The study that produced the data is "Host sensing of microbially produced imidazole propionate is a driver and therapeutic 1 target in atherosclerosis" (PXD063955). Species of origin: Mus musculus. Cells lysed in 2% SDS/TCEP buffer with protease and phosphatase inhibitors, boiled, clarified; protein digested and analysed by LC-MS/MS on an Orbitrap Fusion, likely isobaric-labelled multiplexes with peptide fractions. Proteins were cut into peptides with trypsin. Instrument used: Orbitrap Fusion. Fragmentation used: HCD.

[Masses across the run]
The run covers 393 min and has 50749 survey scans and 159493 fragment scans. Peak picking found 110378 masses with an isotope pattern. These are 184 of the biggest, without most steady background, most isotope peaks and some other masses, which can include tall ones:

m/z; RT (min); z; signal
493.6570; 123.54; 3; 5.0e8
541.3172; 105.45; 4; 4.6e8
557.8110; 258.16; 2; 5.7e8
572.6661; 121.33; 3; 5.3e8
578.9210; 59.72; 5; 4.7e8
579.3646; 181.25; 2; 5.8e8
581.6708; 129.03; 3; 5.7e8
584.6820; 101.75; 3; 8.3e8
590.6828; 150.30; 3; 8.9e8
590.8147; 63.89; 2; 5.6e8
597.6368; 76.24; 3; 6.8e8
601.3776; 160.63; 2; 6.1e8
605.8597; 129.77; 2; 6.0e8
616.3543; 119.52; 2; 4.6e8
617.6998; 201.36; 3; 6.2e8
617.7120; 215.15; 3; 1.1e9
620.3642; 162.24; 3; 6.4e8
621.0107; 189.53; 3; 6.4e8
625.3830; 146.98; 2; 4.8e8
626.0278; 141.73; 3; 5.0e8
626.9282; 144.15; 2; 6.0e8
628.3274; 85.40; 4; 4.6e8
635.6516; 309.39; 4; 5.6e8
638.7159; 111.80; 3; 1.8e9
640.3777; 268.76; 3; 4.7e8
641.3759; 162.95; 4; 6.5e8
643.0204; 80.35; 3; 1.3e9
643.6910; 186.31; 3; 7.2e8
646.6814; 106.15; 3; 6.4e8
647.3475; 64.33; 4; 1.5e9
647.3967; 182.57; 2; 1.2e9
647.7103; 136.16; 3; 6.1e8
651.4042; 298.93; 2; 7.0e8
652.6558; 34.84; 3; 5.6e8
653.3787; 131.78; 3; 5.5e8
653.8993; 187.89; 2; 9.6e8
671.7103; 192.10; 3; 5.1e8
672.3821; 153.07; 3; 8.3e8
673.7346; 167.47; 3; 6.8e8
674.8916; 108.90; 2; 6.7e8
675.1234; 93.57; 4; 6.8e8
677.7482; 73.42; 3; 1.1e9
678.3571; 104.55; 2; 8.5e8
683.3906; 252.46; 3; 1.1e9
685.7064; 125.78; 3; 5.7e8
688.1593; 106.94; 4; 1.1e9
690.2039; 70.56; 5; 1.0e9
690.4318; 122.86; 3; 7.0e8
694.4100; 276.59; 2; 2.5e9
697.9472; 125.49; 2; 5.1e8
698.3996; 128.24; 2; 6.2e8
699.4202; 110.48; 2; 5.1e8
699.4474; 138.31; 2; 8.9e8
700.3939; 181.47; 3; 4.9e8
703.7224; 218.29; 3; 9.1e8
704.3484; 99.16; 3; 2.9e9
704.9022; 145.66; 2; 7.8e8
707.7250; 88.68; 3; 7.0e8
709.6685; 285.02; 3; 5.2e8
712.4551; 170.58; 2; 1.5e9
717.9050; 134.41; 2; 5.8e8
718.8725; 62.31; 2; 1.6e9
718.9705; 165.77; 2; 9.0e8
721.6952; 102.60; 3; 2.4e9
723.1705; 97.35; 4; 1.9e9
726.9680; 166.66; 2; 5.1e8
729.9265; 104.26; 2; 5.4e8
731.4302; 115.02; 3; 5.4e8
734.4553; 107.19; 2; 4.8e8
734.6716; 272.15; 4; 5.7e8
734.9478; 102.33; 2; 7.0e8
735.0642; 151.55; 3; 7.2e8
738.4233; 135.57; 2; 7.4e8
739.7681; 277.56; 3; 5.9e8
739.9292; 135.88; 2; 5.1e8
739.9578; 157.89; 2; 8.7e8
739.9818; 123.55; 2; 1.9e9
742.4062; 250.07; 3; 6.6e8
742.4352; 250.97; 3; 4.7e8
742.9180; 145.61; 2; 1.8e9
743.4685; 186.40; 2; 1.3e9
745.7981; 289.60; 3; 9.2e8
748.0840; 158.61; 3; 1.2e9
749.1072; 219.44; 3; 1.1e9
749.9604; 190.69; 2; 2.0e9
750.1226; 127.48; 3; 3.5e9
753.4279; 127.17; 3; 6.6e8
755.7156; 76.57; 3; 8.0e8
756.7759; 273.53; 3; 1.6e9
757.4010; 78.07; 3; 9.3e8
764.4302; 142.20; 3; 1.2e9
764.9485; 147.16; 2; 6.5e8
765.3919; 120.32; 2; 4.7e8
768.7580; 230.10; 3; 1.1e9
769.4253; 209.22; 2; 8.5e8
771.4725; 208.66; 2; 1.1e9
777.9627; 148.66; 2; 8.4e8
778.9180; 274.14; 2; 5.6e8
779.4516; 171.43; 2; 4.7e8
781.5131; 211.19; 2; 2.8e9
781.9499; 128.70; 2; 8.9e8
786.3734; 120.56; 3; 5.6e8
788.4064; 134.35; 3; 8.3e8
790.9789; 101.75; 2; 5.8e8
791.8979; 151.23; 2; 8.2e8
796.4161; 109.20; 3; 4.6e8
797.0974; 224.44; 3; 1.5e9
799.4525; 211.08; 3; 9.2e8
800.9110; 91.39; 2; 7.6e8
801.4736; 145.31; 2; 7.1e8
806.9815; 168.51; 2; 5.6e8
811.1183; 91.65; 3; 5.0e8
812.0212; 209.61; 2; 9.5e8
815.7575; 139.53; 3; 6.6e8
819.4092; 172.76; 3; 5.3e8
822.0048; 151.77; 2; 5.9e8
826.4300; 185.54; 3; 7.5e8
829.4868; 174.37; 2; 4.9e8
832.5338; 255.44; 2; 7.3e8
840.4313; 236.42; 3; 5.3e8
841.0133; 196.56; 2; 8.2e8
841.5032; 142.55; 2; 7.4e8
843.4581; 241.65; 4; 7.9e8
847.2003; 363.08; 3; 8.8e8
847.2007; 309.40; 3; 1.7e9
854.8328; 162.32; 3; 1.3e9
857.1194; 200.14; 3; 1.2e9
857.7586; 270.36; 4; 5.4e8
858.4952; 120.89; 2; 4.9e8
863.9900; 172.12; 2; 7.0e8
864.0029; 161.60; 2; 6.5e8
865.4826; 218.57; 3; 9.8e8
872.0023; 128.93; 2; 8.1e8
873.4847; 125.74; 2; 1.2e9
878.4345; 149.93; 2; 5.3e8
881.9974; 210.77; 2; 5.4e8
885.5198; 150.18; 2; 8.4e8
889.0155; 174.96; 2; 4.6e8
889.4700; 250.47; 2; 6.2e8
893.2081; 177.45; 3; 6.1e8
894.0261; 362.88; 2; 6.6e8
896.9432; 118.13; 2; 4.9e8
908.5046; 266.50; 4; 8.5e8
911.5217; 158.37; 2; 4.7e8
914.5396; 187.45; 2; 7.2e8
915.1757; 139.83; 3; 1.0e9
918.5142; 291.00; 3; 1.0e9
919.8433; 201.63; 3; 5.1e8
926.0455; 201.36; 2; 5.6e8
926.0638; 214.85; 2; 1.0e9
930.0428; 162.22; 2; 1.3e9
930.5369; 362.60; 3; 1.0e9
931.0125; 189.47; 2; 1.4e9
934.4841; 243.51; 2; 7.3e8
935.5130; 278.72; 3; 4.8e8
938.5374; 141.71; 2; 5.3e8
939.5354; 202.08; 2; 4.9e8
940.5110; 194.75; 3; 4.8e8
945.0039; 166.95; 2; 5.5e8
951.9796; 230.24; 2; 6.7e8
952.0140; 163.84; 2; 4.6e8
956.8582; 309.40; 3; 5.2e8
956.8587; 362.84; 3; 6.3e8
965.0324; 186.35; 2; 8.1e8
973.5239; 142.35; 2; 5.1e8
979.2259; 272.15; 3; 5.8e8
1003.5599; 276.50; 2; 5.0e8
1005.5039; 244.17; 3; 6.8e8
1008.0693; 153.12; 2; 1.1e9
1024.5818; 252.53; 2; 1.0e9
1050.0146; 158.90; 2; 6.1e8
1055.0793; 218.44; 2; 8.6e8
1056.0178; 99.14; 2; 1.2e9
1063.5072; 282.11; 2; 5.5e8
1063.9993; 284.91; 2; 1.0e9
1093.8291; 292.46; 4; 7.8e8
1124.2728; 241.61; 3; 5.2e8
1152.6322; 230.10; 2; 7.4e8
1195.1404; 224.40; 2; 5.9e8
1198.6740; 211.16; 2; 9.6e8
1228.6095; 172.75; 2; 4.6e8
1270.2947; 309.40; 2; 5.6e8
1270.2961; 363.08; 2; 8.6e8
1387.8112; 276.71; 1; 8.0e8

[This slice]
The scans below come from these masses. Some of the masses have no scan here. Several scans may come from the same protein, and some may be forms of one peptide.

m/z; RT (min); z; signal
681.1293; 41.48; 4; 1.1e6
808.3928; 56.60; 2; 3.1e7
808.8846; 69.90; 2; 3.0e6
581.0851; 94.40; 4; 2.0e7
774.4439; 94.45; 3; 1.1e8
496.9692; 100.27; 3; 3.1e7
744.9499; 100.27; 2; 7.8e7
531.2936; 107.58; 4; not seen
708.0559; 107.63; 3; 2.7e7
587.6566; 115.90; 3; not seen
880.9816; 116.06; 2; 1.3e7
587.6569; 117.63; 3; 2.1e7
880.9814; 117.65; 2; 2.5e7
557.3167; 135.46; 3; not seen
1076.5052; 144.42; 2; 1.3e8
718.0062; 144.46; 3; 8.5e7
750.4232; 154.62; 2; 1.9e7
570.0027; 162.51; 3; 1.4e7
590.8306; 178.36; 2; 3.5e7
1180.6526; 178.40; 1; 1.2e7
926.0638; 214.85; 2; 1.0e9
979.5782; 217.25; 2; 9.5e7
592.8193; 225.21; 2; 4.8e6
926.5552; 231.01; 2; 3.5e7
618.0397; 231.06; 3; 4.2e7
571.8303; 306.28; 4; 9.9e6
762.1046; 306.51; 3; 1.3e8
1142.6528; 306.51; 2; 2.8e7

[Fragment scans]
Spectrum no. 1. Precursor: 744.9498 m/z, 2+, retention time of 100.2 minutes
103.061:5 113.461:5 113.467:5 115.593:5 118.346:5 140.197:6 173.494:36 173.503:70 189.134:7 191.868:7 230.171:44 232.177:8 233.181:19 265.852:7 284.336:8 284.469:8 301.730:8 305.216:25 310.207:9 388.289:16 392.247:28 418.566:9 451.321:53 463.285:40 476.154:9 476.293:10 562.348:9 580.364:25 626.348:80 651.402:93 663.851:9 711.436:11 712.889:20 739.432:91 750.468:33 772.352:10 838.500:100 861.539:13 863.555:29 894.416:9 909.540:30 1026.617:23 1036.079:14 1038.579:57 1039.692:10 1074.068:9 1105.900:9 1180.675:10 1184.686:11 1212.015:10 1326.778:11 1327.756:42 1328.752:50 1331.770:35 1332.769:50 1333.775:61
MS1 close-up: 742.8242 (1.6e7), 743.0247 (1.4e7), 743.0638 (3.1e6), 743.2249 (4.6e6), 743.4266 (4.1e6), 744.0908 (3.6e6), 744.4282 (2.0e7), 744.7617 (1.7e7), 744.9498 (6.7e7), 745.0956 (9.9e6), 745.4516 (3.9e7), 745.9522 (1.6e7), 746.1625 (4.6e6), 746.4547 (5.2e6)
Putative IDs: {"[+304.2071]-SAYLVAEK[+304.2071]": 0.99}
Protein: Heat shock protein HSP 90-beta (Hsp90ab1, P11499) (or a close relative)
Interpreted peaks: 305.216 is whole tag, 392.247 is b1, 451.321 is y1, 463.285 is b2, 562.348 is y2-H2O, 580.364 is y2, 626.348 is b3, 651.402 is y3, 711.436 is a4, 739.432 is b4, 750.468 is y4, 838.500 is b5, 863.555 is y5, 909.540 is b6, 1026.617 is y6, 1038.579 is b7

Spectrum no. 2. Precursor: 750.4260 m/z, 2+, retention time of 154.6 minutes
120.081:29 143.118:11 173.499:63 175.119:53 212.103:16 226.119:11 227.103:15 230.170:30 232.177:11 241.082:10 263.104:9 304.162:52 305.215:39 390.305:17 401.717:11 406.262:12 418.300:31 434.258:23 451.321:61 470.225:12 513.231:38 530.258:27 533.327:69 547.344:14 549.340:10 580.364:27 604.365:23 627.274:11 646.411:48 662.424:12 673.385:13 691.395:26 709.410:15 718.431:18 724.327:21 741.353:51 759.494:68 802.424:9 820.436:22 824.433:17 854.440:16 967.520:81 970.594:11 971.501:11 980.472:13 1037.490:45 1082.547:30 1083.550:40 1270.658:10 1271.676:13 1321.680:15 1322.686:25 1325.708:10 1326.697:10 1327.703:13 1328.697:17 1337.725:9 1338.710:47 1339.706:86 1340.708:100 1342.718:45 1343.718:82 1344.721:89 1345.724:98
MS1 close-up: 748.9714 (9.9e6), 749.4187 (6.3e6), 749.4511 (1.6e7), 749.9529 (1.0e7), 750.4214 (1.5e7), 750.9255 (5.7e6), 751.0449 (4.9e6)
Putative IDs: {"[+304.2071]-IDIIPNPQ[+0.9840]ER": 0.98}
Protein: Heat shock protein HSP 90-beta (Hsp90ab1, P11499)
Interpreted peaks: 175.119 is y1, 304.162 is y2, 305.215 is whole tag, 390.305 is a1, 418.300 is b1, 513.231 is y4-NH3, 530.258 is y4, 533.327 is b2, 627.274 is y5-NH3, 646.411 is b3, 724.327 is y6-NH3, 741.353 is y6, 759.494 is b4, 854.440 is y7, 967.520 is y8, 970.594 is b6, 1082.547 is y9, 1083.550 is y9 isotope

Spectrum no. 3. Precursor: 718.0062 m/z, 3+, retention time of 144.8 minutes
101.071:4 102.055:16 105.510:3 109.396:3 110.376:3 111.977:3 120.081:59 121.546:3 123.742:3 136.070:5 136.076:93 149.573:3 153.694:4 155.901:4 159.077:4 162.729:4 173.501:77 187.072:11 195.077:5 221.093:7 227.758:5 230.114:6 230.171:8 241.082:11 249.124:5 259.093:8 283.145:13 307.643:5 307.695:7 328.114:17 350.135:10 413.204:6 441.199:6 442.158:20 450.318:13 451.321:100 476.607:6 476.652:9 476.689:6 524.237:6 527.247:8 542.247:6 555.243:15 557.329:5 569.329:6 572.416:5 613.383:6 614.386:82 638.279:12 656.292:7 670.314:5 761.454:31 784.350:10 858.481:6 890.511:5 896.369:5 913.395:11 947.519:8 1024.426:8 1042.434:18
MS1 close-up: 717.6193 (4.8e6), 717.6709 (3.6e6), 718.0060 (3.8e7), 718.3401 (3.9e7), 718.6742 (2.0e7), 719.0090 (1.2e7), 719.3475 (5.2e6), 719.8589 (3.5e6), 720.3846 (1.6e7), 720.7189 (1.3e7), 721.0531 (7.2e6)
Putative IDs: {"NPDDITQEEYGEFYK[+304.2071]": 0.99}
Protein: Heat shock protein HSP 90-beta (Hsp90ab1, P11499)
Interpreted peaks: 101.071 is immonium Q, 102.055 is immonium E, 120.081 is immonium F, 136.076 is immonium Y, 159.077 is internal-GE-CO, 187.072 is internal-GE, 195.077 is b2-NH3, 221.093 is internal-YG, 230.114 is internal-TQ, 241.082 is internal-EE-H2O, 259.093 is internal-EE, 307.695 is y2²⁺, 328.114 is internal-PDD, 350.135 is internal-EYG, 441.199 is internal-PDDI, 442.158 is b4, 451.321 is y1, 527.247 is a5, 542.247 is internal-PDDIT, 555.243 is b5, 614.386 is y2, 638.279 is b6-H2O, 656.292 is b6, 761.454 is y3, 784.350 is b7, 896.369 is b8-NH3, 913.395 is b8, 947.519 is y5, 1024.426 is b9-H2O, 1042.434 is b9

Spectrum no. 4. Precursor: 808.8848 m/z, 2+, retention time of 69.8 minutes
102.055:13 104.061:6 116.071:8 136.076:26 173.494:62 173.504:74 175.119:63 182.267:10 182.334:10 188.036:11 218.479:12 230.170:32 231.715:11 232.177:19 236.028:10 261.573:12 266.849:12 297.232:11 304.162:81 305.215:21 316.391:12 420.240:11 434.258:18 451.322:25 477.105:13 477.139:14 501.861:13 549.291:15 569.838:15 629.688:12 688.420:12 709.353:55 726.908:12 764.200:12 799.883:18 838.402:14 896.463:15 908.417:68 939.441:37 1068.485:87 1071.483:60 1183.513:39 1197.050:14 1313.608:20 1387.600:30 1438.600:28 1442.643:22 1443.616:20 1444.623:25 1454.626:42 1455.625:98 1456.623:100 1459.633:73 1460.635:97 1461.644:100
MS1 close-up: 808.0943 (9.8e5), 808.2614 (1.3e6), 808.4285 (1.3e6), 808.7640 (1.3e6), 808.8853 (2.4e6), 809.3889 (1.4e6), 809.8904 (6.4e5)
Putative IDs: {"[+304.2071]-EDQ[+0.9840]TEYLEER": 0.99}
Protein: Heat shock protein HSP 90-beta (Hsp90ab1, P11499) (or a close relative)
Interpreted peaks: 102.055 is immonium E, 136.076 is immonium Y, 175.119 is y1, 304.162 is y2, 305.215 is whole tag, 434.258 is b1, 709.353 is y5, 799.883 is prec-H2O²⁺, 838.402 is y6, 908.417 is b5, 939.441 is y7, 1068.485 is y8, 1071.483 is b6, 1183.513 is y9, 1313.608 is b8, 1442.643 is b9

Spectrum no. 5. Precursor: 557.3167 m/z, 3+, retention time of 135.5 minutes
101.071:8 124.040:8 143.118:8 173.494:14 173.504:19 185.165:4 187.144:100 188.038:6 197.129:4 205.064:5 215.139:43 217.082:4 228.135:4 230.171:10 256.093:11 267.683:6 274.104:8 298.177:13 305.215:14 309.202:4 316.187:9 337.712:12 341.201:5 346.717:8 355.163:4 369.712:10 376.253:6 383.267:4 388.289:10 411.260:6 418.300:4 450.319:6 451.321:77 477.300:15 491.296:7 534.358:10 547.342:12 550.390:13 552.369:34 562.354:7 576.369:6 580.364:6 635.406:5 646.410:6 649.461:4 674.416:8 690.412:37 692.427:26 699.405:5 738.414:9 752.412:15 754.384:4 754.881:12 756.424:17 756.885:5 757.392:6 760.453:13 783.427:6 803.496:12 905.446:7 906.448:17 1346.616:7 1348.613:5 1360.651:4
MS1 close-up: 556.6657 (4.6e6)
Putative IDs: {"TLTIVDTGIGM[+15.9949]TK[+304.2071]": 0.50, "TLTLVDTGIGM[+15.9949]TK[+304.2071]": 0.50}
Protein: Heat shock protein HSP 90-beta (Hsp90ab1, P11499) (or a close relative)
Interpreted peaks for the leading candidate: 187.144 is a2, 197.129 is b2-H2O, 205.064 is internal-GM[+15.9949], 215.139 is b2, 217.082 is internal-DT, 228.135 is internal-GIG, 256.093 is internal-DTG-H2O, 267.683 is y2-H2O²⁺, 274.104 is internal-DTG, 298.177 is b3-H2O, 305.215 is whole tag, 316.187 is b3, 341.201 is y3-H2O²⁺, 369.712 is y4-H2O²⁺, 411.260 is b4-H2O, 451.321 is y1, 534.358 is y2-H2O, 552.369 is y2, 635.406 is y3-CH4SO, 692.427 is y4-CH4SO, 699.405 is y3, 738.414 is y4-H2O, 756.424 is y4, 783.427 is b8-H2O

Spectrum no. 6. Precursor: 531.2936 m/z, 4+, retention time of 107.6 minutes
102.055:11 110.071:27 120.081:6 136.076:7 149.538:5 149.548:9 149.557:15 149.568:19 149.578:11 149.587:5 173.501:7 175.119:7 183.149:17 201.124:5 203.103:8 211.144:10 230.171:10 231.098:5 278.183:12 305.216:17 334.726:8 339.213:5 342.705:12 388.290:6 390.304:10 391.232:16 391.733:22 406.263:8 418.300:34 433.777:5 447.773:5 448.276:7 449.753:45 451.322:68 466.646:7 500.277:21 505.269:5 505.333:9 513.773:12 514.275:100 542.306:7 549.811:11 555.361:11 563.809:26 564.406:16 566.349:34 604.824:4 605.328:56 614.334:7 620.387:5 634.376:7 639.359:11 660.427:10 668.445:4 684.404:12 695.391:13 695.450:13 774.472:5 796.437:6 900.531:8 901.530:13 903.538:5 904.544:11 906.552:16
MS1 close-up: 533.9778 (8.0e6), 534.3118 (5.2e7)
Putative IDs: {"[+304.2071]-ILHDDEVTVTEDK[+304.2071]": 0.95}
Protein: Large ribosomal subunit protein P1 (Rplp1, P47955)
Interpreted peaks: 102.055 is immonium E, 110.071 is immonium H, 201.124 is internal-VT, 203.103 is internal-TE-CO, 231.098 is internal-TE, 305.216 is whole tag, 334.726 is b3²⁺, 390.304 is a1, 418.300 is b1, 449.753 is b5²⁺, 451.322 is y1, 505.269 is b6-H2O²⁺, 514.275 is b6²⁺, 563.809 is b7²⁺, 566.349 is y2, 605.328 is b8-H2O²⁺, 614.334 is b8²⁺, 668.445 is b3, 695.391 is y3, 796.437 is y4

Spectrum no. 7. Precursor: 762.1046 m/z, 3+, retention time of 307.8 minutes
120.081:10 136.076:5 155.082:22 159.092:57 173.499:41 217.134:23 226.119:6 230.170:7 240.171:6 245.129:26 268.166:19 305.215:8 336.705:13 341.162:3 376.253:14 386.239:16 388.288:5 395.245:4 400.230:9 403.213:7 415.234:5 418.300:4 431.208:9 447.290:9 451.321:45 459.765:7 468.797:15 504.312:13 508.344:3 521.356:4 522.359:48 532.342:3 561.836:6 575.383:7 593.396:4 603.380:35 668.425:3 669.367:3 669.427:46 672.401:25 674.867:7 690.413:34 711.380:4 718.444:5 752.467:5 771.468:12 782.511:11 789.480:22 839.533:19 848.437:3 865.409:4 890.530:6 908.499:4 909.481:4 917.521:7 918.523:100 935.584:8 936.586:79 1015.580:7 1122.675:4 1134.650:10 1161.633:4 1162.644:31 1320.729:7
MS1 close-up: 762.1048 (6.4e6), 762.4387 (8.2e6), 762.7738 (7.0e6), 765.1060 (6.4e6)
Putative IDs: {"[+304.2071]-AAGVSVEPFWPGLFAK[+304.2071]": 0.99}
Protein: Large ribosomal subunit protein P1 (Rplp1, P47955)
Interpreted peaks: 120.081 is immonium F, 155.082 is internal-PG, 159.092 is immonium W, 217.134 is internal-PF-CO, 245.129 is internal-PF, 268.166 is internal-PGL, 305.215 is whole tag, 341.162 is internal-WPG, 376.253 is b1, 415.234 is internal-PGLF, 431.208 is internal-PFW, 447.290 is b2, 451.321 is y1, 468.797 is y6²⁺, 504.312 is b3, 522.359 is y2, 561.836 is y7²⁺, 575.383 is a4, 603.380 is b4, 669.427 is y3, 672.401 is b5-H2O, 690.413 is b5, 771.468 is b6-H2O, 782.511 is y4, 789.480 is b6, 839.533 is y5, 890.530 is a7, 918.523 is b7, 936.586 is y6, 1015.580 is b8, 1122.675 is y7, 1134.650 is a9, 1162.644 is b9

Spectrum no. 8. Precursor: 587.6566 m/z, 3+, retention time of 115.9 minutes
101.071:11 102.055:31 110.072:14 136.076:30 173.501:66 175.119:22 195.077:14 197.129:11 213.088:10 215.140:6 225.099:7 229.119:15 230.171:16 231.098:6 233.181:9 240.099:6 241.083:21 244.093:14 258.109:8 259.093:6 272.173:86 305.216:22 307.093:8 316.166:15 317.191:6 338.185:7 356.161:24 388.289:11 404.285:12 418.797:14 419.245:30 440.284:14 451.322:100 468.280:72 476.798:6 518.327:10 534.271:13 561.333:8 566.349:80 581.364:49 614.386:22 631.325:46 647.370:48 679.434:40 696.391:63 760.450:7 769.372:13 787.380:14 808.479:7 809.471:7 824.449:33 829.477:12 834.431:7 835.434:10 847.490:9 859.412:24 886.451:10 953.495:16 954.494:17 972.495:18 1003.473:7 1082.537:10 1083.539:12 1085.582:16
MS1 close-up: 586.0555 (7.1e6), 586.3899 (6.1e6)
Putative IDs: {"[+304.2071]-YIDQEELN[+0.9840]K[+304.2071]": 0.99}
Protein: Heat shock protein HSP 90-beta (Hsp90ab1, P11499) (or a close relative)
Interpreted peaks: 101.071 is immonium Q, 102.055 is immonium E, 136.076 is immonium Y, 305.216 is whole tag, 440.284 is a1, 451.322 is y1, 468.280 is b1, 566.349 is y2, 581.364 is b2, 679.434 is y3, 696.391 is b3, 808.479 is y4, 824.449 is b4, 953.495 is b5, 954.494 is b5 isotope, 1082.537 is b6, 1083.539 is b6 isotope

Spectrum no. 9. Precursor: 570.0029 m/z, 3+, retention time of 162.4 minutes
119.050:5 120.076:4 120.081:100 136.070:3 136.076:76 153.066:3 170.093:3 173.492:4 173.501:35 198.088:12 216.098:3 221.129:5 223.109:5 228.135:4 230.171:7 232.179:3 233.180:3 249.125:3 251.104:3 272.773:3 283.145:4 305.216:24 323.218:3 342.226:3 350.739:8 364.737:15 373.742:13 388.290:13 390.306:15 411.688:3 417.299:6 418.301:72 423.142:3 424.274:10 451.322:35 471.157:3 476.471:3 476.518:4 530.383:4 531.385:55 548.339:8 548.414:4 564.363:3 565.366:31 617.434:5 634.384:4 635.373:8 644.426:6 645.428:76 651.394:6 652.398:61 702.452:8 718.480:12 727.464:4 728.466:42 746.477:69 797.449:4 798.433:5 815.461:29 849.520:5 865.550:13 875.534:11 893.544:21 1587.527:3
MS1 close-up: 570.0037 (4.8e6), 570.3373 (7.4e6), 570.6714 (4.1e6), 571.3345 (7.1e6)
Putative IDs: {"[+304.2071]-IINTFYSNK[+304.2071]": 0.99}
Protein: Heat shock protein HSP 90-beta (Hsp90ab1, P11499) (or a close relative)
Interpreted peaks: 120.081 is immonium F, 136.076 is immonium Y, 198.088 is internal-NT-H2O, 216.098 is internal-NT, 221.129 is internal-TF-CO, 223.109 is internal-YS-CO, 228.135 is internal-IN, 249.125 is internal-TF, 251.104 is internal-YS, 305.216 is whole tag, 390.306 is a1, 418.301 is b1, 451.322 is y1, 531.385 is b2, 548.339 is y2-NH3, 565.366 is y2, 617.434 is a3, 634.384 is y3-H2O, 635.373 is y3-NH3, 645.428 is b3, 652.398 is y3, 718.480 is a4, 728.466 is b4-H2O, 746.477 is b4, 797.449 is y4-H2O, 798.433 is y4-NH3, 815.461 is y4, 865.550 is a5, 875.534 is b5-H2O, 893.544 is b5

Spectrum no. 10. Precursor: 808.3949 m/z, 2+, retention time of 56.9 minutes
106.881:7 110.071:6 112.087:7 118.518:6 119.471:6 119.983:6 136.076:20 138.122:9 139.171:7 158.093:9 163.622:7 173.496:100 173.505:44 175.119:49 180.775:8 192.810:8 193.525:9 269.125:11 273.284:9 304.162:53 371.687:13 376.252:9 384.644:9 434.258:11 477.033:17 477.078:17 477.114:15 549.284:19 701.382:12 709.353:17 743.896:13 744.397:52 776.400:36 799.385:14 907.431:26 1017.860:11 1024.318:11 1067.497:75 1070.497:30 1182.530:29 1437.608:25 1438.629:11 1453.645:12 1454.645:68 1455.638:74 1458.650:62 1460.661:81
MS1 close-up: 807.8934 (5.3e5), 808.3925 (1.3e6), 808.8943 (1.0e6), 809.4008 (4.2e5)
Compared with scan 4, this peptide measures about 0.98 Da lighter. The peaks in common include scan 4's b1, y1, y2 and y5. Moved by the same mass: that scan's b5 to 907.431, b6 to 1070.497, y8 to 1067.497, y9 to 1182.530.
Putative IDs: {"[+304.2071]-EDQTEYLEER": 0.99}
Protein: Heat shock protein HSP 90-beta (Hsp90ab1, P11499) (or a close relative)
Interpreted peaks: 112.087 is immonium R-NH3, 136.076 is immonium Y, 158.093 is y1-NH3, 175.119 is y1, 304.162 is y2, 434.258 is b1, 549.284 is b2, 709.353 is y5, 799.385 is prec-H2O²⁺, 907.431 is b5, 1067.497 is y8, 1070.497 is b6, 1182.530 is y9

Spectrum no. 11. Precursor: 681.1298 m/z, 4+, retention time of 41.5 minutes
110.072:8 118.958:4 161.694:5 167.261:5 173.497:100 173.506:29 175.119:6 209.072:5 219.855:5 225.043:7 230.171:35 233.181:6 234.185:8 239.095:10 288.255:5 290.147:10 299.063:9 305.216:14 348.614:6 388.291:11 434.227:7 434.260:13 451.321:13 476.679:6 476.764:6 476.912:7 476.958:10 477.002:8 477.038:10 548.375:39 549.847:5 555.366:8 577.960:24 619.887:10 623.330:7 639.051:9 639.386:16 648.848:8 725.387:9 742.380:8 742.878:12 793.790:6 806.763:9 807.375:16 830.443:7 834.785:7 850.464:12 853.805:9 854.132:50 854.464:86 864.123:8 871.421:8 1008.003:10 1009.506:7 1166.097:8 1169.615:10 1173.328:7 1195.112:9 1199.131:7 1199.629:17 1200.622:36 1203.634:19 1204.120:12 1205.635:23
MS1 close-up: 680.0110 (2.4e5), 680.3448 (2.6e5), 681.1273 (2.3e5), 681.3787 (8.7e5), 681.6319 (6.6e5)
Putative IDs: {"[+304.2071]-EEEDK[+304.2071]EDEEK[+304.2071]PK[+304.2071]": 0.90}
Protein: Heat shock protein HSP 90-beta (Hsp90ab1, P11499)
Interpreted peaks: 305.216 is whole tag, 434.260 is b1, 451.321 is y1, 548.375 is y2, 555.366 is y4²⁺, 619.887 is y5²⁺, 639.051 is y8³⁺, 639.386 is y8³⁺ isotope, 725.387 is b10³⁺, 742.380 is b7²⁺, 742.878 is b7²⁺ isotope, 807.375 is b4, 871.421 is b9²⁺

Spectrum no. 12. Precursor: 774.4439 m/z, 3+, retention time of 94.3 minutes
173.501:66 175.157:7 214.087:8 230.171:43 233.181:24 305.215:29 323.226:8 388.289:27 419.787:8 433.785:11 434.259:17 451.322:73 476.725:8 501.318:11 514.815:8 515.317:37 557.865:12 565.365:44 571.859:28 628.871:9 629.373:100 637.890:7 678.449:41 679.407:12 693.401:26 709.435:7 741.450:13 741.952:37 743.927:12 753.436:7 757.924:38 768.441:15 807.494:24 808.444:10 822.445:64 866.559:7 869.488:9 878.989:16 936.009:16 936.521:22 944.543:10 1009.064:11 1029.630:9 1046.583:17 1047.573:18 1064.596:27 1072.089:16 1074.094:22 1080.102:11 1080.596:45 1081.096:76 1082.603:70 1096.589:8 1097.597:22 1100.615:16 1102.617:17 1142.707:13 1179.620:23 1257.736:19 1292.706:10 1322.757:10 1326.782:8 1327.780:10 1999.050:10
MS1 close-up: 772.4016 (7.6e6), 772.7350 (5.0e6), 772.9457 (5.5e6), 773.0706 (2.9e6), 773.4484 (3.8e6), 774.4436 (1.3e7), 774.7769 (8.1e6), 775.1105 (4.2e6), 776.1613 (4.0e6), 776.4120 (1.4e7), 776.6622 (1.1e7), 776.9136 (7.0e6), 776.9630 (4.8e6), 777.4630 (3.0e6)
Putative IDs: {"[+304.2071]-EK[+304.2071]YIDQEELNK[+304.2071]": 0.99}
Protein: Heat shock protein HSP 90-beta (Hsp90ab1, P11499) (or a close relative)
Interpreted peaks: 305.215 is whole tag, 433.785 is b2²⁺, 434.259 is b1, 451.322 is y1, 515.317 is b3²⁺, 565.365 is y2, 571.859 is b4²⁺, 629.373 is b5²⁺, 678.449 is y3, 693.401 is b6²⁺, 757.924 is b7²⁺, 768.441 is prec-H2O³⁺, 807.494 is y4, 822.445 is b8²⁺, 866.559 is b2, 878.989 is b9²⁺, 936.009 is b10²⁺, 944.543 is y10²⁺, 1029.630 is b3, 1046.583 is y6-H2O, 1047.573 is y6-NH3, 1064.596 is y6, 1142.707 is b4, 1179.620 is y7, 1257.736 is b5, 1292.706 is y8

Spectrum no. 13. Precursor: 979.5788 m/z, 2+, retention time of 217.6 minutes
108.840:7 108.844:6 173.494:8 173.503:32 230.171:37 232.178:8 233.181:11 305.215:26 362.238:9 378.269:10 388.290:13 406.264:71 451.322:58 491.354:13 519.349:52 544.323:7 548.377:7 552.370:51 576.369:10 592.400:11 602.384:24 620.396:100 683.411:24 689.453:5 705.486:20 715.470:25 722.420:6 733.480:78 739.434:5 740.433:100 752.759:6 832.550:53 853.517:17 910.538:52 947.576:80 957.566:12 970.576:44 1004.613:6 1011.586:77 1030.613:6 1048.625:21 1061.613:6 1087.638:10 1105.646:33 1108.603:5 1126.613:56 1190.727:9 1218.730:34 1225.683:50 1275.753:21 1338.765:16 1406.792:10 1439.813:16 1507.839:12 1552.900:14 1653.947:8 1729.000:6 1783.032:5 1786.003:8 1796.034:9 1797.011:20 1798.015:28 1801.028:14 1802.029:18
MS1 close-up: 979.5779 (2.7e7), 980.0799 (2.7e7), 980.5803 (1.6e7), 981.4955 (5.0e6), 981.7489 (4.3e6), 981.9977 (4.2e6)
Putative IDs: {"[+304.2071]-TLTIVDTGIGMTK[+304.2071]": 0.50, "[+304.2071]-TLTLVDTGIGMTK[+304.2071]": 0.50}
Protein: Heat shock protein HSP 90-beta (Hsp90ab1, P11499) (or a close relative)
Interpreted peaks for the leading candidate: 305.215 is whole tag, 378.269 is a1, 406.264 is b1, 451.322 is y1, 491.354 is a2, 519.349 is b2, 552.370 is y2, 592.400 is a3, 602.384 is b3-H2O, 620.396 is b3, 683.411 is y3, 705.486 is a4, 715.470 is b4-H2O, 722.420 is y4-H2O, 733.480 is b4, 740.433 is y4, 832.550 is b5, 853.517 is y5, 910.538 is y6, 947.576 is b6, 970.576 is prec-H2O²⁺, 1011.586 is y7, 1030.613 is b7-H2O, 1048.625 is b7, 1087.638 is b8-H2O, 1105.646 is b8, 1108.603 is y8-H2O, 1126.613 is y8, 1218.730 is b9, 1225.683 is y9, 1275.753 is b10, 1338.765 is y10, 1406.792 is b11, 1439.813 is y11, 1507.839 is b12, 1552.900 is y12

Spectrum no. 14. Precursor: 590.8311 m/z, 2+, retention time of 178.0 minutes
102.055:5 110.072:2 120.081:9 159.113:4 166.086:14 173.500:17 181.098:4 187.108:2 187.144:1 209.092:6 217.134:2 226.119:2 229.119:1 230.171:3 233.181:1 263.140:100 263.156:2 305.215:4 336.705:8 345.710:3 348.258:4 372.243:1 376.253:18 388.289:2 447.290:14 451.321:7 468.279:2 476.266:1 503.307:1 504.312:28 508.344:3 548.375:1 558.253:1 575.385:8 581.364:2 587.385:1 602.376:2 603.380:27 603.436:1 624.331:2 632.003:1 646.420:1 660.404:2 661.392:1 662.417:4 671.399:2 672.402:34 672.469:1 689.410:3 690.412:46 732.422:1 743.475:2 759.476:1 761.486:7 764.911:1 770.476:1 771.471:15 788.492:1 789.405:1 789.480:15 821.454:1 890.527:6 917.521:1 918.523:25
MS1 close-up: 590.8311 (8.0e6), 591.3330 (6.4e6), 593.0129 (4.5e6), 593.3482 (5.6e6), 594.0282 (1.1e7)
Compared with scan 7, the neutral mass is about 1103.64 Da lighter. The peaks in common include that scan's b1, b2, b3, b4, b5, b6 and b7.
Putative IDs: {"[+304.2071]-AAGVSVEPF": 0.99}
Protein: Large ribosomal subunit protein P1 (Rplp1, P47955)
Interpreted peaks: 102.055 is immonium E, 120.081 is immonium F, 159.113 is internal-VS-CO, 166.086 is y1, 187.108 is internal-VS, 229.119 is internal-VE, 263.140 is y2, 305.215 is whole tag, 348.258 is a1, 376.253 is b1, 447.290 is b2, 504.312 is b3, 575.385 is a4, 603.380 is b4, 662.417 is a5, 672.402 is b5-H2O, 690.412 is b5, 761.486 is a6, 771.471 is b6-H2O, 789.480 is b6, 890.527 is a7, 918.523 is b7

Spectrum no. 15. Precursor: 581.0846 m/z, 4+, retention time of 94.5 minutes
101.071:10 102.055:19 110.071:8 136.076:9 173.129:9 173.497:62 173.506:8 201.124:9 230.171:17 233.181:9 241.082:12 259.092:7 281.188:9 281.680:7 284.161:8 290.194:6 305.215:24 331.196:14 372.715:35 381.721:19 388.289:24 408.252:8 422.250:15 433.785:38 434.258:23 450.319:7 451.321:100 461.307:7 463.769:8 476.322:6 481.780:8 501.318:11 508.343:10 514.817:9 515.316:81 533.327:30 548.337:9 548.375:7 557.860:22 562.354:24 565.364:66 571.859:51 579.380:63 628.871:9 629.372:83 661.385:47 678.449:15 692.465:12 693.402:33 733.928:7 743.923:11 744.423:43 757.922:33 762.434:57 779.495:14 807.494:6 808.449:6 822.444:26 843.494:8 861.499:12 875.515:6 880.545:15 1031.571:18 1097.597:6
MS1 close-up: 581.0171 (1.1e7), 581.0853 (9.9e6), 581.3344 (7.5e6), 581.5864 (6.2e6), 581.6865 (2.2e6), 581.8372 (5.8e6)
The same neutral mass as scan 12, at another charge and at about the same time. Recurring here: that scan's b5²⁺, b6²⁺, b7²⁺, b8²⁺, y1, y2, y3 and y4.
Putative IDs: {"[+304.2071]-EK[+304.2071]YIDQEELNK[+304.2071]": 0.99}
Protein: Heat shock protein HSP 90-beta (Hsp90ab1, P11499) (or a close relative)
Interpreted peaks: 101.071 is immonium Q, 102.055 is immonium E, 136.076 is immonium Y, 241.082 is internal-EE-H2O, 259.092 is internal-EE, 305.215 is whole tag, 433.785 is b2²⁺, 434.258 is b1, 451.321 is y1, 515.316 is b3²⁺, 548.337 is y2-NH3, 565.364 is y2, 571.859 is b4²⁺, 629.372 is b5²⁺, 678.449 is y3, 693.402 is b6²⁺, 757.922 is b7²⁺, 807.494 is y4, 822.444 is b8²⁺
Another precursor seems to contribute: [+304.2071]-EVQTVTSIQK[+304.2071] (3+, m/z 581.02): 533.327 is b2, 579.380 is y2, 661.385 is b3, 692.465 is y3, 762.434 is b4, 779.495 is y4, 861.499 is b5, 880.545 is y5

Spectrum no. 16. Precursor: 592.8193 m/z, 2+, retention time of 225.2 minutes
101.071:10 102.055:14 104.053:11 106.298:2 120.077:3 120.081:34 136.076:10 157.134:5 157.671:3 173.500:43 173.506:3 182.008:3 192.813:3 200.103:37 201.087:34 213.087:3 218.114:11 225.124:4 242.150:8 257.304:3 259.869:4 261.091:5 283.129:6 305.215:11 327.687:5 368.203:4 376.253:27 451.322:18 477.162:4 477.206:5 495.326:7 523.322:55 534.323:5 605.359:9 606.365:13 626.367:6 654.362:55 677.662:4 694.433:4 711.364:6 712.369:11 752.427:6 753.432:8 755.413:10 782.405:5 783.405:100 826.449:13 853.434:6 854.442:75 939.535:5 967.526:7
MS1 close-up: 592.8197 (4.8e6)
Putative IDs: {"[+304.2071]-AFMEALQA": 0.99}
Protein: Heat shock protein HSP 90-beta (Hsp90ab1, P11499) (or a close relative)
Interpreted peaks: 101.071 is immonium Q, 102.055 is immonium E, 104.053 is immonium M, 120.081 is immonium F, 200.103 is y2-H2O, 201.087 is y2-NH3, 218.114 is y2, 242.150 is internal-LQ, 261.091 is internal-ME, 305.215 is whole tag, 376.253 is b1, 495.326 is a2, 523.322 is b2, 626.367 is a3, 654.362 is b3, 755.413 is a4, 783.405 is b4, 826.449 is a5, 854.442 is b5, 939.535 is a6, 967.526 is b6

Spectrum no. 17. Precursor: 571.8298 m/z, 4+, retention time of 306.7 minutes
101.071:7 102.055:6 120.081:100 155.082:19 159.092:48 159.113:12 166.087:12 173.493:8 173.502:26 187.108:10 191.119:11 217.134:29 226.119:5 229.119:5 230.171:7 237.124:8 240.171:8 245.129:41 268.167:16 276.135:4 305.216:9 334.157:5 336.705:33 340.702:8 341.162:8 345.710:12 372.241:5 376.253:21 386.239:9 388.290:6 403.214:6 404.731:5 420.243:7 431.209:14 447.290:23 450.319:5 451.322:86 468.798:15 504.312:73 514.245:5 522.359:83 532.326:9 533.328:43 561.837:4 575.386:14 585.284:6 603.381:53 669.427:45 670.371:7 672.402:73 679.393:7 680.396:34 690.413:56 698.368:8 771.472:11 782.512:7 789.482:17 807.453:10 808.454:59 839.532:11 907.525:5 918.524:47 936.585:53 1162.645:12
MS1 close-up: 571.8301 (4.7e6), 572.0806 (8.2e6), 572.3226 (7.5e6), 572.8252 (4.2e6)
The same neutral mass as scan 7, in a different charge state. Recurring here: that scan's y1, y2, y3, y4, y5, y6, y6²⁺ and y7²⁺.
Putative IDs: {"[+304.2071]-AAGVSVEPFWPGLFAK[+304.2071]": 0.99}
Protein: Large ribosomal subunit protein P1 (Rplp1, P47955)
Interpreted peaks: 102.055 is immonium E, 120.081 is immonium F, 155.082 is internal-PG, 159.092 is immonium W, 159.113 is internal-VS-CO, 187.108 is internal-VS, 217.134 is internal-PF-CO, 229.119 is internal-VE, 245.129 is internal-PF, 268.167 is internal-PGL, 305.216 is whole tag, 334.157 is internal-FW, 341.162 is internal-WPG, 376.253 is b1, 431.209 is internal-PFW, 447.290 is b2, 451.322 is y1, 468.798 is y6²⁺, 504.312 is b3, 522.359 is y2, 561.837 is y7²⁺, 575.386 is a4, 585.284 is internal-PFWPG, 603.381 is b4, 669.427 is y3, 672.402 is b5-H2O, 690.413 is b5, 698.368 is internal-PFWPGL, 771.472 is b6-H2O, 782.512 is y4, 789.482 is b6, 839.532 is y5, 918.524 is b7, 936.585 is y6, 1162.645 is b9

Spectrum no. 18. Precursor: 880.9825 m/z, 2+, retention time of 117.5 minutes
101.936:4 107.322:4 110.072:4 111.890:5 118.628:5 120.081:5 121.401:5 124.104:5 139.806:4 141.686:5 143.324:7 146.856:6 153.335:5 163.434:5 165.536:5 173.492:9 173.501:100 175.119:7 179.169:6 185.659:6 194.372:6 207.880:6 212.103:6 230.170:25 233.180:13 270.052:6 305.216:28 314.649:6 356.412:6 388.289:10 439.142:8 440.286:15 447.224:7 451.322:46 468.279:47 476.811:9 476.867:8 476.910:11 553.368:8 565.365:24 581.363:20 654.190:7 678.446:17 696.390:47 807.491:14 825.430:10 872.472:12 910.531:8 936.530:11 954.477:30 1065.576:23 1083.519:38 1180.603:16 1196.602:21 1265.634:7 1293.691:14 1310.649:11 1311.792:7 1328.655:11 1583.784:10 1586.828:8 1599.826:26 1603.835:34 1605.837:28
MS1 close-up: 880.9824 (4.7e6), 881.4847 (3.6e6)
The same neutral mass as scan 8, in a different charge state, but 2 min later. A modification may sit on another residue here, which would move the fragments between the two sites. Recurring here: that scan's b1, b2, b3 and y1.
Putative IDs: {"[+304.2071]-YIDQ[+0.9840]EELNK[+304.2071]": 0.99}
Protein: Heat shock protein HSP 90-beta (Hsp90ab1, P11499) (or a close relative)
Interpreted peaks: 305.216 is whole tag, 440.286 is a1, 451.322 is y1, 468.279 is b1, 553.368 is a2, 565.365 is y2, 581.363 is b2, 678.446 is y3, 696.390 is b3, 807.491 is y4, 825.430 is b4, 872.472 is prec-NH3²⁺, 936.530 is y5, 954.477 is b5, 1065.576 is y6, 1083.519 is b6, 1180.603 is y7, 1196.602 is b7, 1293.691 is y8, 1310.649 is b8

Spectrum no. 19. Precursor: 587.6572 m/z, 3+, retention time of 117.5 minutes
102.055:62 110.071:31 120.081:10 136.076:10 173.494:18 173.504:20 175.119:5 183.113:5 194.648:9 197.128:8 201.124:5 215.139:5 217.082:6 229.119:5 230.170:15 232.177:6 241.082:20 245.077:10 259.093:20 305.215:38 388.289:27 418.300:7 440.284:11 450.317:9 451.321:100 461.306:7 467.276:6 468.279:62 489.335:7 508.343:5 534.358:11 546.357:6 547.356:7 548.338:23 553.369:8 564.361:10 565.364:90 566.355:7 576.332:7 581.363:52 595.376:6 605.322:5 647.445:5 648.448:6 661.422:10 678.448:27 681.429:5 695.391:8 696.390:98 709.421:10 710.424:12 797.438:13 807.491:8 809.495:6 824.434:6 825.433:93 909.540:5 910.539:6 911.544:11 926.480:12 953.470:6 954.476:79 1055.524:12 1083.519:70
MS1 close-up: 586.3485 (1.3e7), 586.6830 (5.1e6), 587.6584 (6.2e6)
Same neutral mass as scan 18, in a different charge state and at about the same time. Recurring here: scan 18's b3, b4, b5, b6, y1, y2, y3 and y4.
Putative IDs: {"[+304.2071]-YIDQ[+0.9840]EELNK[+304.2071]": 0.99}
Protein: Heat shock protein HSP 90-beta (Hsp90ab1, P11499) (or a close relative)
Interpreted peaks: 102.055 is immonium E, 136.076 is immonium Y, 201.124 is internal-ID-CO, 217.082 is internal-DQ[+0.9840]-CO, 229.119 is internal-ID, 241.082 is internal-Q[+0.9840]E-H2O, 245.077 is internal-DQ[+0.9840], 259.093 is internal-Q[+0.9840]E, 305.215 is whole tag, 440.284 is a1, 451.321 is y1, 468.279 is b1, 547.356 is y2-H2O, 548.338 is y2-NH3, 553.369 is a2, 565.364 is y2, 581.363 is b2, 661.422 is y3-NH3, 678.448 is y3, 696.390 is b3, 797.438 is a4, 807.491 is y4, 825.433 is b4, 926.480 is a5, 954.476 is b5, 1055.524 is a6, 1083.519 is b6

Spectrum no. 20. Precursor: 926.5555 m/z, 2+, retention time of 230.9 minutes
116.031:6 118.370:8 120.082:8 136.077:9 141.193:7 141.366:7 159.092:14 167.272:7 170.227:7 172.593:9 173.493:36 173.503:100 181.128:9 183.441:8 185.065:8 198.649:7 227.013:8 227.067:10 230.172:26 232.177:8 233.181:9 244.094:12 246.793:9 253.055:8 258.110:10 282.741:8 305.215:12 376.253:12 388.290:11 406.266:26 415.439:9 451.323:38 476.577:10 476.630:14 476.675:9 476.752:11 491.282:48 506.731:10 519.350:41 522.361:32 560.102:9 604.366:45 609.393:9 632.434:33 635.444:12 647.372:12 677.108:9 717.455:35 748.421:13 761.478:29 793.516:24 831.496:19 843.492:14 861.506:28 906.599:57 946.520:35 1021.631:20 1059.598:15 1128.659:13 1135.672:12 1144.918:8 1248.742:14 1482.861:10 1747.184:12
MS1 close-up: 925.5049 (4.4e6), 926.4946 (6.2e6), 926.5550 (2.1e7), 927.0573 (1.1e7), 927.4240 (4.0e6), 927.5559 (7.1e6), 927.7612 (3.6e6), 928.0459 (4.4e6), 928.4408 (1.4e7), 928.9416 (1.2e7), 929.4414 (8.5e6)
Putative IDs: {"[+304.2071]-ADLINN[+0.9840]LGTIAK[+304.2071]": 0.99}
Protein: Heat shock protein HSP 90-beta (Hsp90ab1, P11499) (or a close relative)
Interpreted peaks: 305.215 is whole tag, 376.253 is b1, 451.323 is y1, 491.282 is b2, 522.361 is y2, 604.366 is b3, 635.444 is y3, 717.455 is b4, 793.516 is y5, 831.496 is b5, 906.599 is y6, 946.520 is b6, 1021.631 is y7, 1059.598 is b7, 1135.672 is y8, 1248.742 is y9

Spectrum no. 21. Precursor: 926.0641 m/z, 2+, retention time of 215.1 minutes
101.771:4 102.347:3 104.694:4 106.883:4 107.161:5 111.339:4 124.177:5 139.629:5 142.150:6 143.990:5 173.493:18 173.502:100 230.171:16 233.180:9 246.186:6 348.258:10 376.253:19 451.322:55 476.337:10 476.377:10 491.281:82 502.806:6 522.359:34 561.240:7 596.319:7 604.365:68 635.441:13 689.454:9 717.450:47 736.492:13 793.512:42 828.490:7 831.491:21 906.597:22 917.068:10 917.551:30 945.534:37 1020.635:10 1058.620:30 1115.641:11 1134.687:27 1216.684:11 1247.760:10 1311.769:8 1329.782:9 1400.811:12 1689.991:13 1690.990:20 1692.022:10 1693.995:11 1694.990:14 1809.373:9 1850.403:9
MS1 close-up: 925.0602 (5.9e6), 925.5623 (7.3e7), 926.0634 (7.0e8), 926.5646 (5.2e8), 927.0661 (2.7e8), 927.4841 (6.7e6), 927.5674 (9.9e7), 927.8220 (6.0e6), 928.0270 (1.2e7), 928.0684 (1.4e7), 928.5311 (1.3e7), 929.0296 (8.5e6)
Against scan 20, the neutral mass is about 0.98 Da lighter. The peaks in common include scan 20's b3, b4, b5, y1, y2, y3, y5 and y6. Moved by the same mass: scan 20's b6 to 945.534, b7 to 1058.620, y7 to 1020.635, y8 to 1134.687, y9 to 1247.760.
Putative IDs: {"[+304.2071]-ADLINNLGTIAK[+304.2071]": 0.99}
Protein: Heat shock protein HSP 90-beta (Hsp90ab1, P11499) (or a close relative)
Interpreted peaks: 348.258 is a1, 376.253 is b1, 451.322 is y1, 491.281 is b2, 522.359 is y2, 604.365 is b3, 635.441 is y3, 689.454 is a4, 717.450 is b4, 736.492 is y4, 793.512 is y5, 831.491 is b5, 906.597 is y6, 917.068 is prec-H2O²⁺, 917.551 is prec-NH3²⁺, 945.534 is b6, 1020.635 is y7, 1058.620 is b7, 1115.641 is b8, 1134.687 is y8, 1216.684 is b9, 1247.760 is y9, 1311.769 is b10-H2O, 1329.782 is b10, 1400.811 is b11

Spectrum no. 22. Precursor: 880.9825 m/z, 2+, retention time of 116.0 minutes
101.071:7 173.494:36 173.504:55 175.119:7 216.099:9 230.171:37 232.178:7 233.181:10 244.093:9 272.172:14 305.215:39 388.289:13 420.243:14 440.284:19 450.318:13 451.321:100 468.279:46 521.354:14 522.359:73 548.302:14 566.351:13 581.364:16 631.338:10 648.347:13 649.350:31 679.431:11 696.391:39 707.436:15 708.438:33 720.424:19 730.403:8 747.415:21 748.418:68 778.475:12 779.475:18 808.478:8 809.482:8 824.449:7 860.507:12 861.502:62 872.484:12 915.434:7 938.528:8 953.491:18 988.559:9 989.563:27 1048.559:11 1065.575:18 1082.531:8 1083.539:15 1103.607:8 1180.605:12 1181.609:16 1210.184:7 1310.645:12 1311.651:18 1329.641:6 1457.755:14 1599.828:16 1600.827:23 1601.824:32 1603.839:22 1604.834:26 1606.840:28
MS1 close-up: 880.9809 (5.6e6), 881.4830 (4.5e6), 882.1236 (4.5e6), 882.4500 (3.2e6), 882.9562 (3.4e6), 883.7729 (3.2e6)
The same precursor as scan 18, but 2 min earlier. A modification may sit on another residue here, which would move the fragments between the two sites. Recurring here: that scan's b1, b2, b3, b8, y1, y6 and y7.
Putative IDs: {"[+304.2071]-YIDQEELN[+0.9840]K[+304.2071]": 0.99}
Protein: Heat shock protein HSP 90-beta (Hsp90ab1, P11499) (or a close relative)
Interpreted peaks: 101.071 is immonium Q, 305.215 is whole tag, 440.284 is a1, 451.321 is y1, 468.279 is b1, 566.351 is y2, 581.364 is b2, 679.431 is y3, 696.391 is b3, 808.478 is y4, 809.482 is y4 isotope, 824.449 is b4, 953.491 is b5, 1048.559 is y6-NH3, 1065.575 is y6, 1082.531 is b6, 1180.605 is y7, 1181.609 is y7 isotope, 1310.645 is b8, 1311.651 is b8 isotope

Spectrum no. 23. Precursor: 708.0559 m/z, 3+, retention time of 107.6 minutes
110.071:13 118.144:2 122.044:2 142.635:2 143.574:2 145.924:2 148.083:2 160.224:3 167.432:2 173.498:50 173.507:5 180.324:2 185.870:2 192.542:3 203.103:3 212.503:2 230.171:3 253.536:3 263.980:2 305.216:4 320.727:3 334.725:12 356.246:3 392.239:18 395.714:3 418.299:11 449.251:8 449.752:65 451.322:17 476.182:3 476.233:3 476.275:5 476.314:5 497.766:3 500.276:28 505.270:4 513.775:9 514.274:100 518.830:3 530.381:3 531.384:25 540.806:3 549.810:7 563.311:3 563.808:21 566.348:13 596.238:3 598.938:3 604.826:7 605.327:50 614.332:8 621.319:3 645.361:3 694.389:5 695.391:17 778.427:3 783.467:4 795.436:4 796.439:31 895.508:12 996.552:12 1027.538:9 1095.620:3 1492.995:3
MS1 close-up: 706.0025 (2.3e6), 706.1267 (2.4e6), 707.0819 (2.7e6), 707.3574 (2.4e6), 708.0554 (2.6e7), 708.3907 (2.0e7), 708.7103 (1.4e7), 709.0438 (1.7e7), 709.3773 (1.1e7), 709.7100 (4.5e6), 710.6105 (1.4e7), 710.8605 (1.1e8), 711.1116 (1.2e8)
Same neutral mass as scan 6, at another charge and at about the same time. Shared peaks include scan 6's b5²⁺, b6²⁺, b7²⁺, b8²⁺, y1, y2, y3 and y4.
Putative IDs: {"[+304.2071]-ILHDDEVTVTEDK[+304.2071]": 0.99}
Protein: Large ribosomal subunit protein P1 (Rplp1, P47955)
Interpreted peaks: 110.071 is immonium H, 305.216 is whole tag, 334.725 is b3²⁺, 392.239 is b4²⁺, 418.299 is b1, 449.752 is b5²⁺, 451.322 is y1, 505.270 is b6-H2O²⁺, 514.274 is b6²⁺, 531.384 is b2, 563.808 is b7²⁺, 566.348 is y2, 605.327 is b8-H2O²⁺, 614.332 is b8²⁺, 695.391 is y3, 778.427 is y4-H2O, 783.467 is b4, 796.439 is y4, 895.508 is y5, 996.552 is y6, 1027.538 is b6, 1095.620 is y7

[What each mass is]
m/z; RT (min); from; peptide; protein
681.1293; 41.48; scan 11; [+304.2071]-EEEDK[+304.2071]EDEEK[+304.2071]PK[+304.2071]; Hsp90ab1
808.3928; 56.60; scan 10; [+304.2071]-EDQTEYLEER; Hsp90ab1 (or a close relative)
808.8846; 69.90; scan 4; [+304.2071]-EDQ[+0.9840]TEYLEER; Hsp90ab1 (or a close relative)
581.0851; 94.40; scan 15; [+304.2071]-EK[+304.2071]YIDQEELNK[+304.2071]; Hsp90ab1 (or a close relative)
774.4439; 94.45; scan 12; [+304.2071]-EK[+304.2071]YIDQEELNK[+304.2071]; Hsp90ab1 (or a close relative)
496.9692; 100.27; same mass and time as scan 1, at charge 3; [+304.2071]-SAYLVAEK[+304.2071]; Hsp90ab1 (or a close relative)
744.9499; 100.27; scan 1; [+304.2071]-SAYLVAEK[+304.2071]; Hsp90ab1 (or a close relative)
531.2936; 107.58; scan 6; [+304.2071]-ILHDDEVTVTEDK[+304.2071]; Rplp1
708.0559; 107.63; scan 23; [+304.2071]-ILHDDEVTVTEDK[+304.2071]; Rplp1
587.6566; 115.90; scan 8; [+304.2071]-YIDQEELN[+0.9840]K[+304.2071]; Hsp90ab1 (or a close relative)
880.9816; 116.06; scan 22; [+304.2071]-YIDQEELN[+0.9840]K[+304.2071]; Hsp90ab1 (or a close relative)
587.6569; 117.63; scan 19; [+304.2071]-YIDQ[+0.9840]EELNK[+304.2071]; Hsp90ab1 (or a close relative)
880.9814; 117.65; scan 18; [+304.2071]-YIDQ[+0.9840]EELNK[+304.2071]; Hsp90ab1 (or a close relative)
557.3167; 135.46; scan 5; TLTIVDTGIGM[+15.9949]TK[+304.2071] (I or L uncertain); Hsp90ab1 (or a close relative)
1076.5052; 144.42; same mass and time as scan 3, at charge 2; NPDDITQEEYGEFYK[+304.2071]; Hsp90ab1
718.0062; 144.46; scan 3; NPDDITQEEYGEFYK[+304.2071]; Hsp90ab1
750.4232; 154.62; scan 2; [+304.2071]-IDIIPNPQ[+0.9840]ER; Hsp90ab1
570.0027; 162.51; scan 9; [+304.2071]-IINTFYSNK[+304.2071]; Hsp90ab1 (or a close relative)
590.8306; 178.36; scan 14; [+304.2071]-AAGVSVEPF; Rplp1
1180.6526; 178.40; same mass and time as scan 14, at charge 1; [+304.2071]-AAGVSVEPF; Rplp1
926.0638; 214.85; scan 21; [+304.2071]-ADLINNLGTIAK[+304.2071]; Hsp90ab1 (or a close relative)
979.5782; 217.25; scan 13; [+304.2071]-TLTIVDTGIGMTK[+304.2071] (I or L uncertain); Hsp90ab1 (or a close relative)
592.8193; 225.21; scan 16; [+304.2071]-AFMEALQA; Hsp90ab1 (or a close relative)
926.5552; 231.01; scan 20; [+304.2071]-ADLINN[+0.9840]LGTIAK[+304.2071]; Hsp90ab1 (or a close relative)
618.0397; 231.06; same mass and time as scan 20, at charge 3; [+304.2071]-ADLINN[+0.9840]LGTIAK[+304.2071]; Hsp90ab1 (or a close relative)
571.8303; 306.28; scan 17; [+304.2071]-AAGVSVEPFWPGLFAK[+304.2071]; Rplp1
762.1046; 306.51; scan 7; [+304.2071]-AAGVSVEPFWPGLFAK[+304.2071]; Rplp1
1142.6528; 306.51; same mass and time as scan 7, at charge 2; [+304.2071]-AAGVSVEPFWPGLFAK[+304.2071]; Rplp1

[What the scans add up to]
- Scans 1, 2, 3, 4, 5, 8, 9, 10, 11, 12, 13, 15, 16, 18, 19, 20, 21 and 22: 11 peptides of Heat shock protein HSP 90-beta (Hsp90ab1, P11499). These scans cover residues 28-36, 73-107, 112-119, 135-142, 187-196, 238-249, 274-284 and 292-306 of its 724 residues. 8 of the peptides could also come from a close relative.
- Scans 6, 7, 14, 17 and 23: 3 peptides of Large ribosomal subunit protein P1 (Rplp1, P47955). These scans cover residues 15-27 and 34-49 of its 114 residues.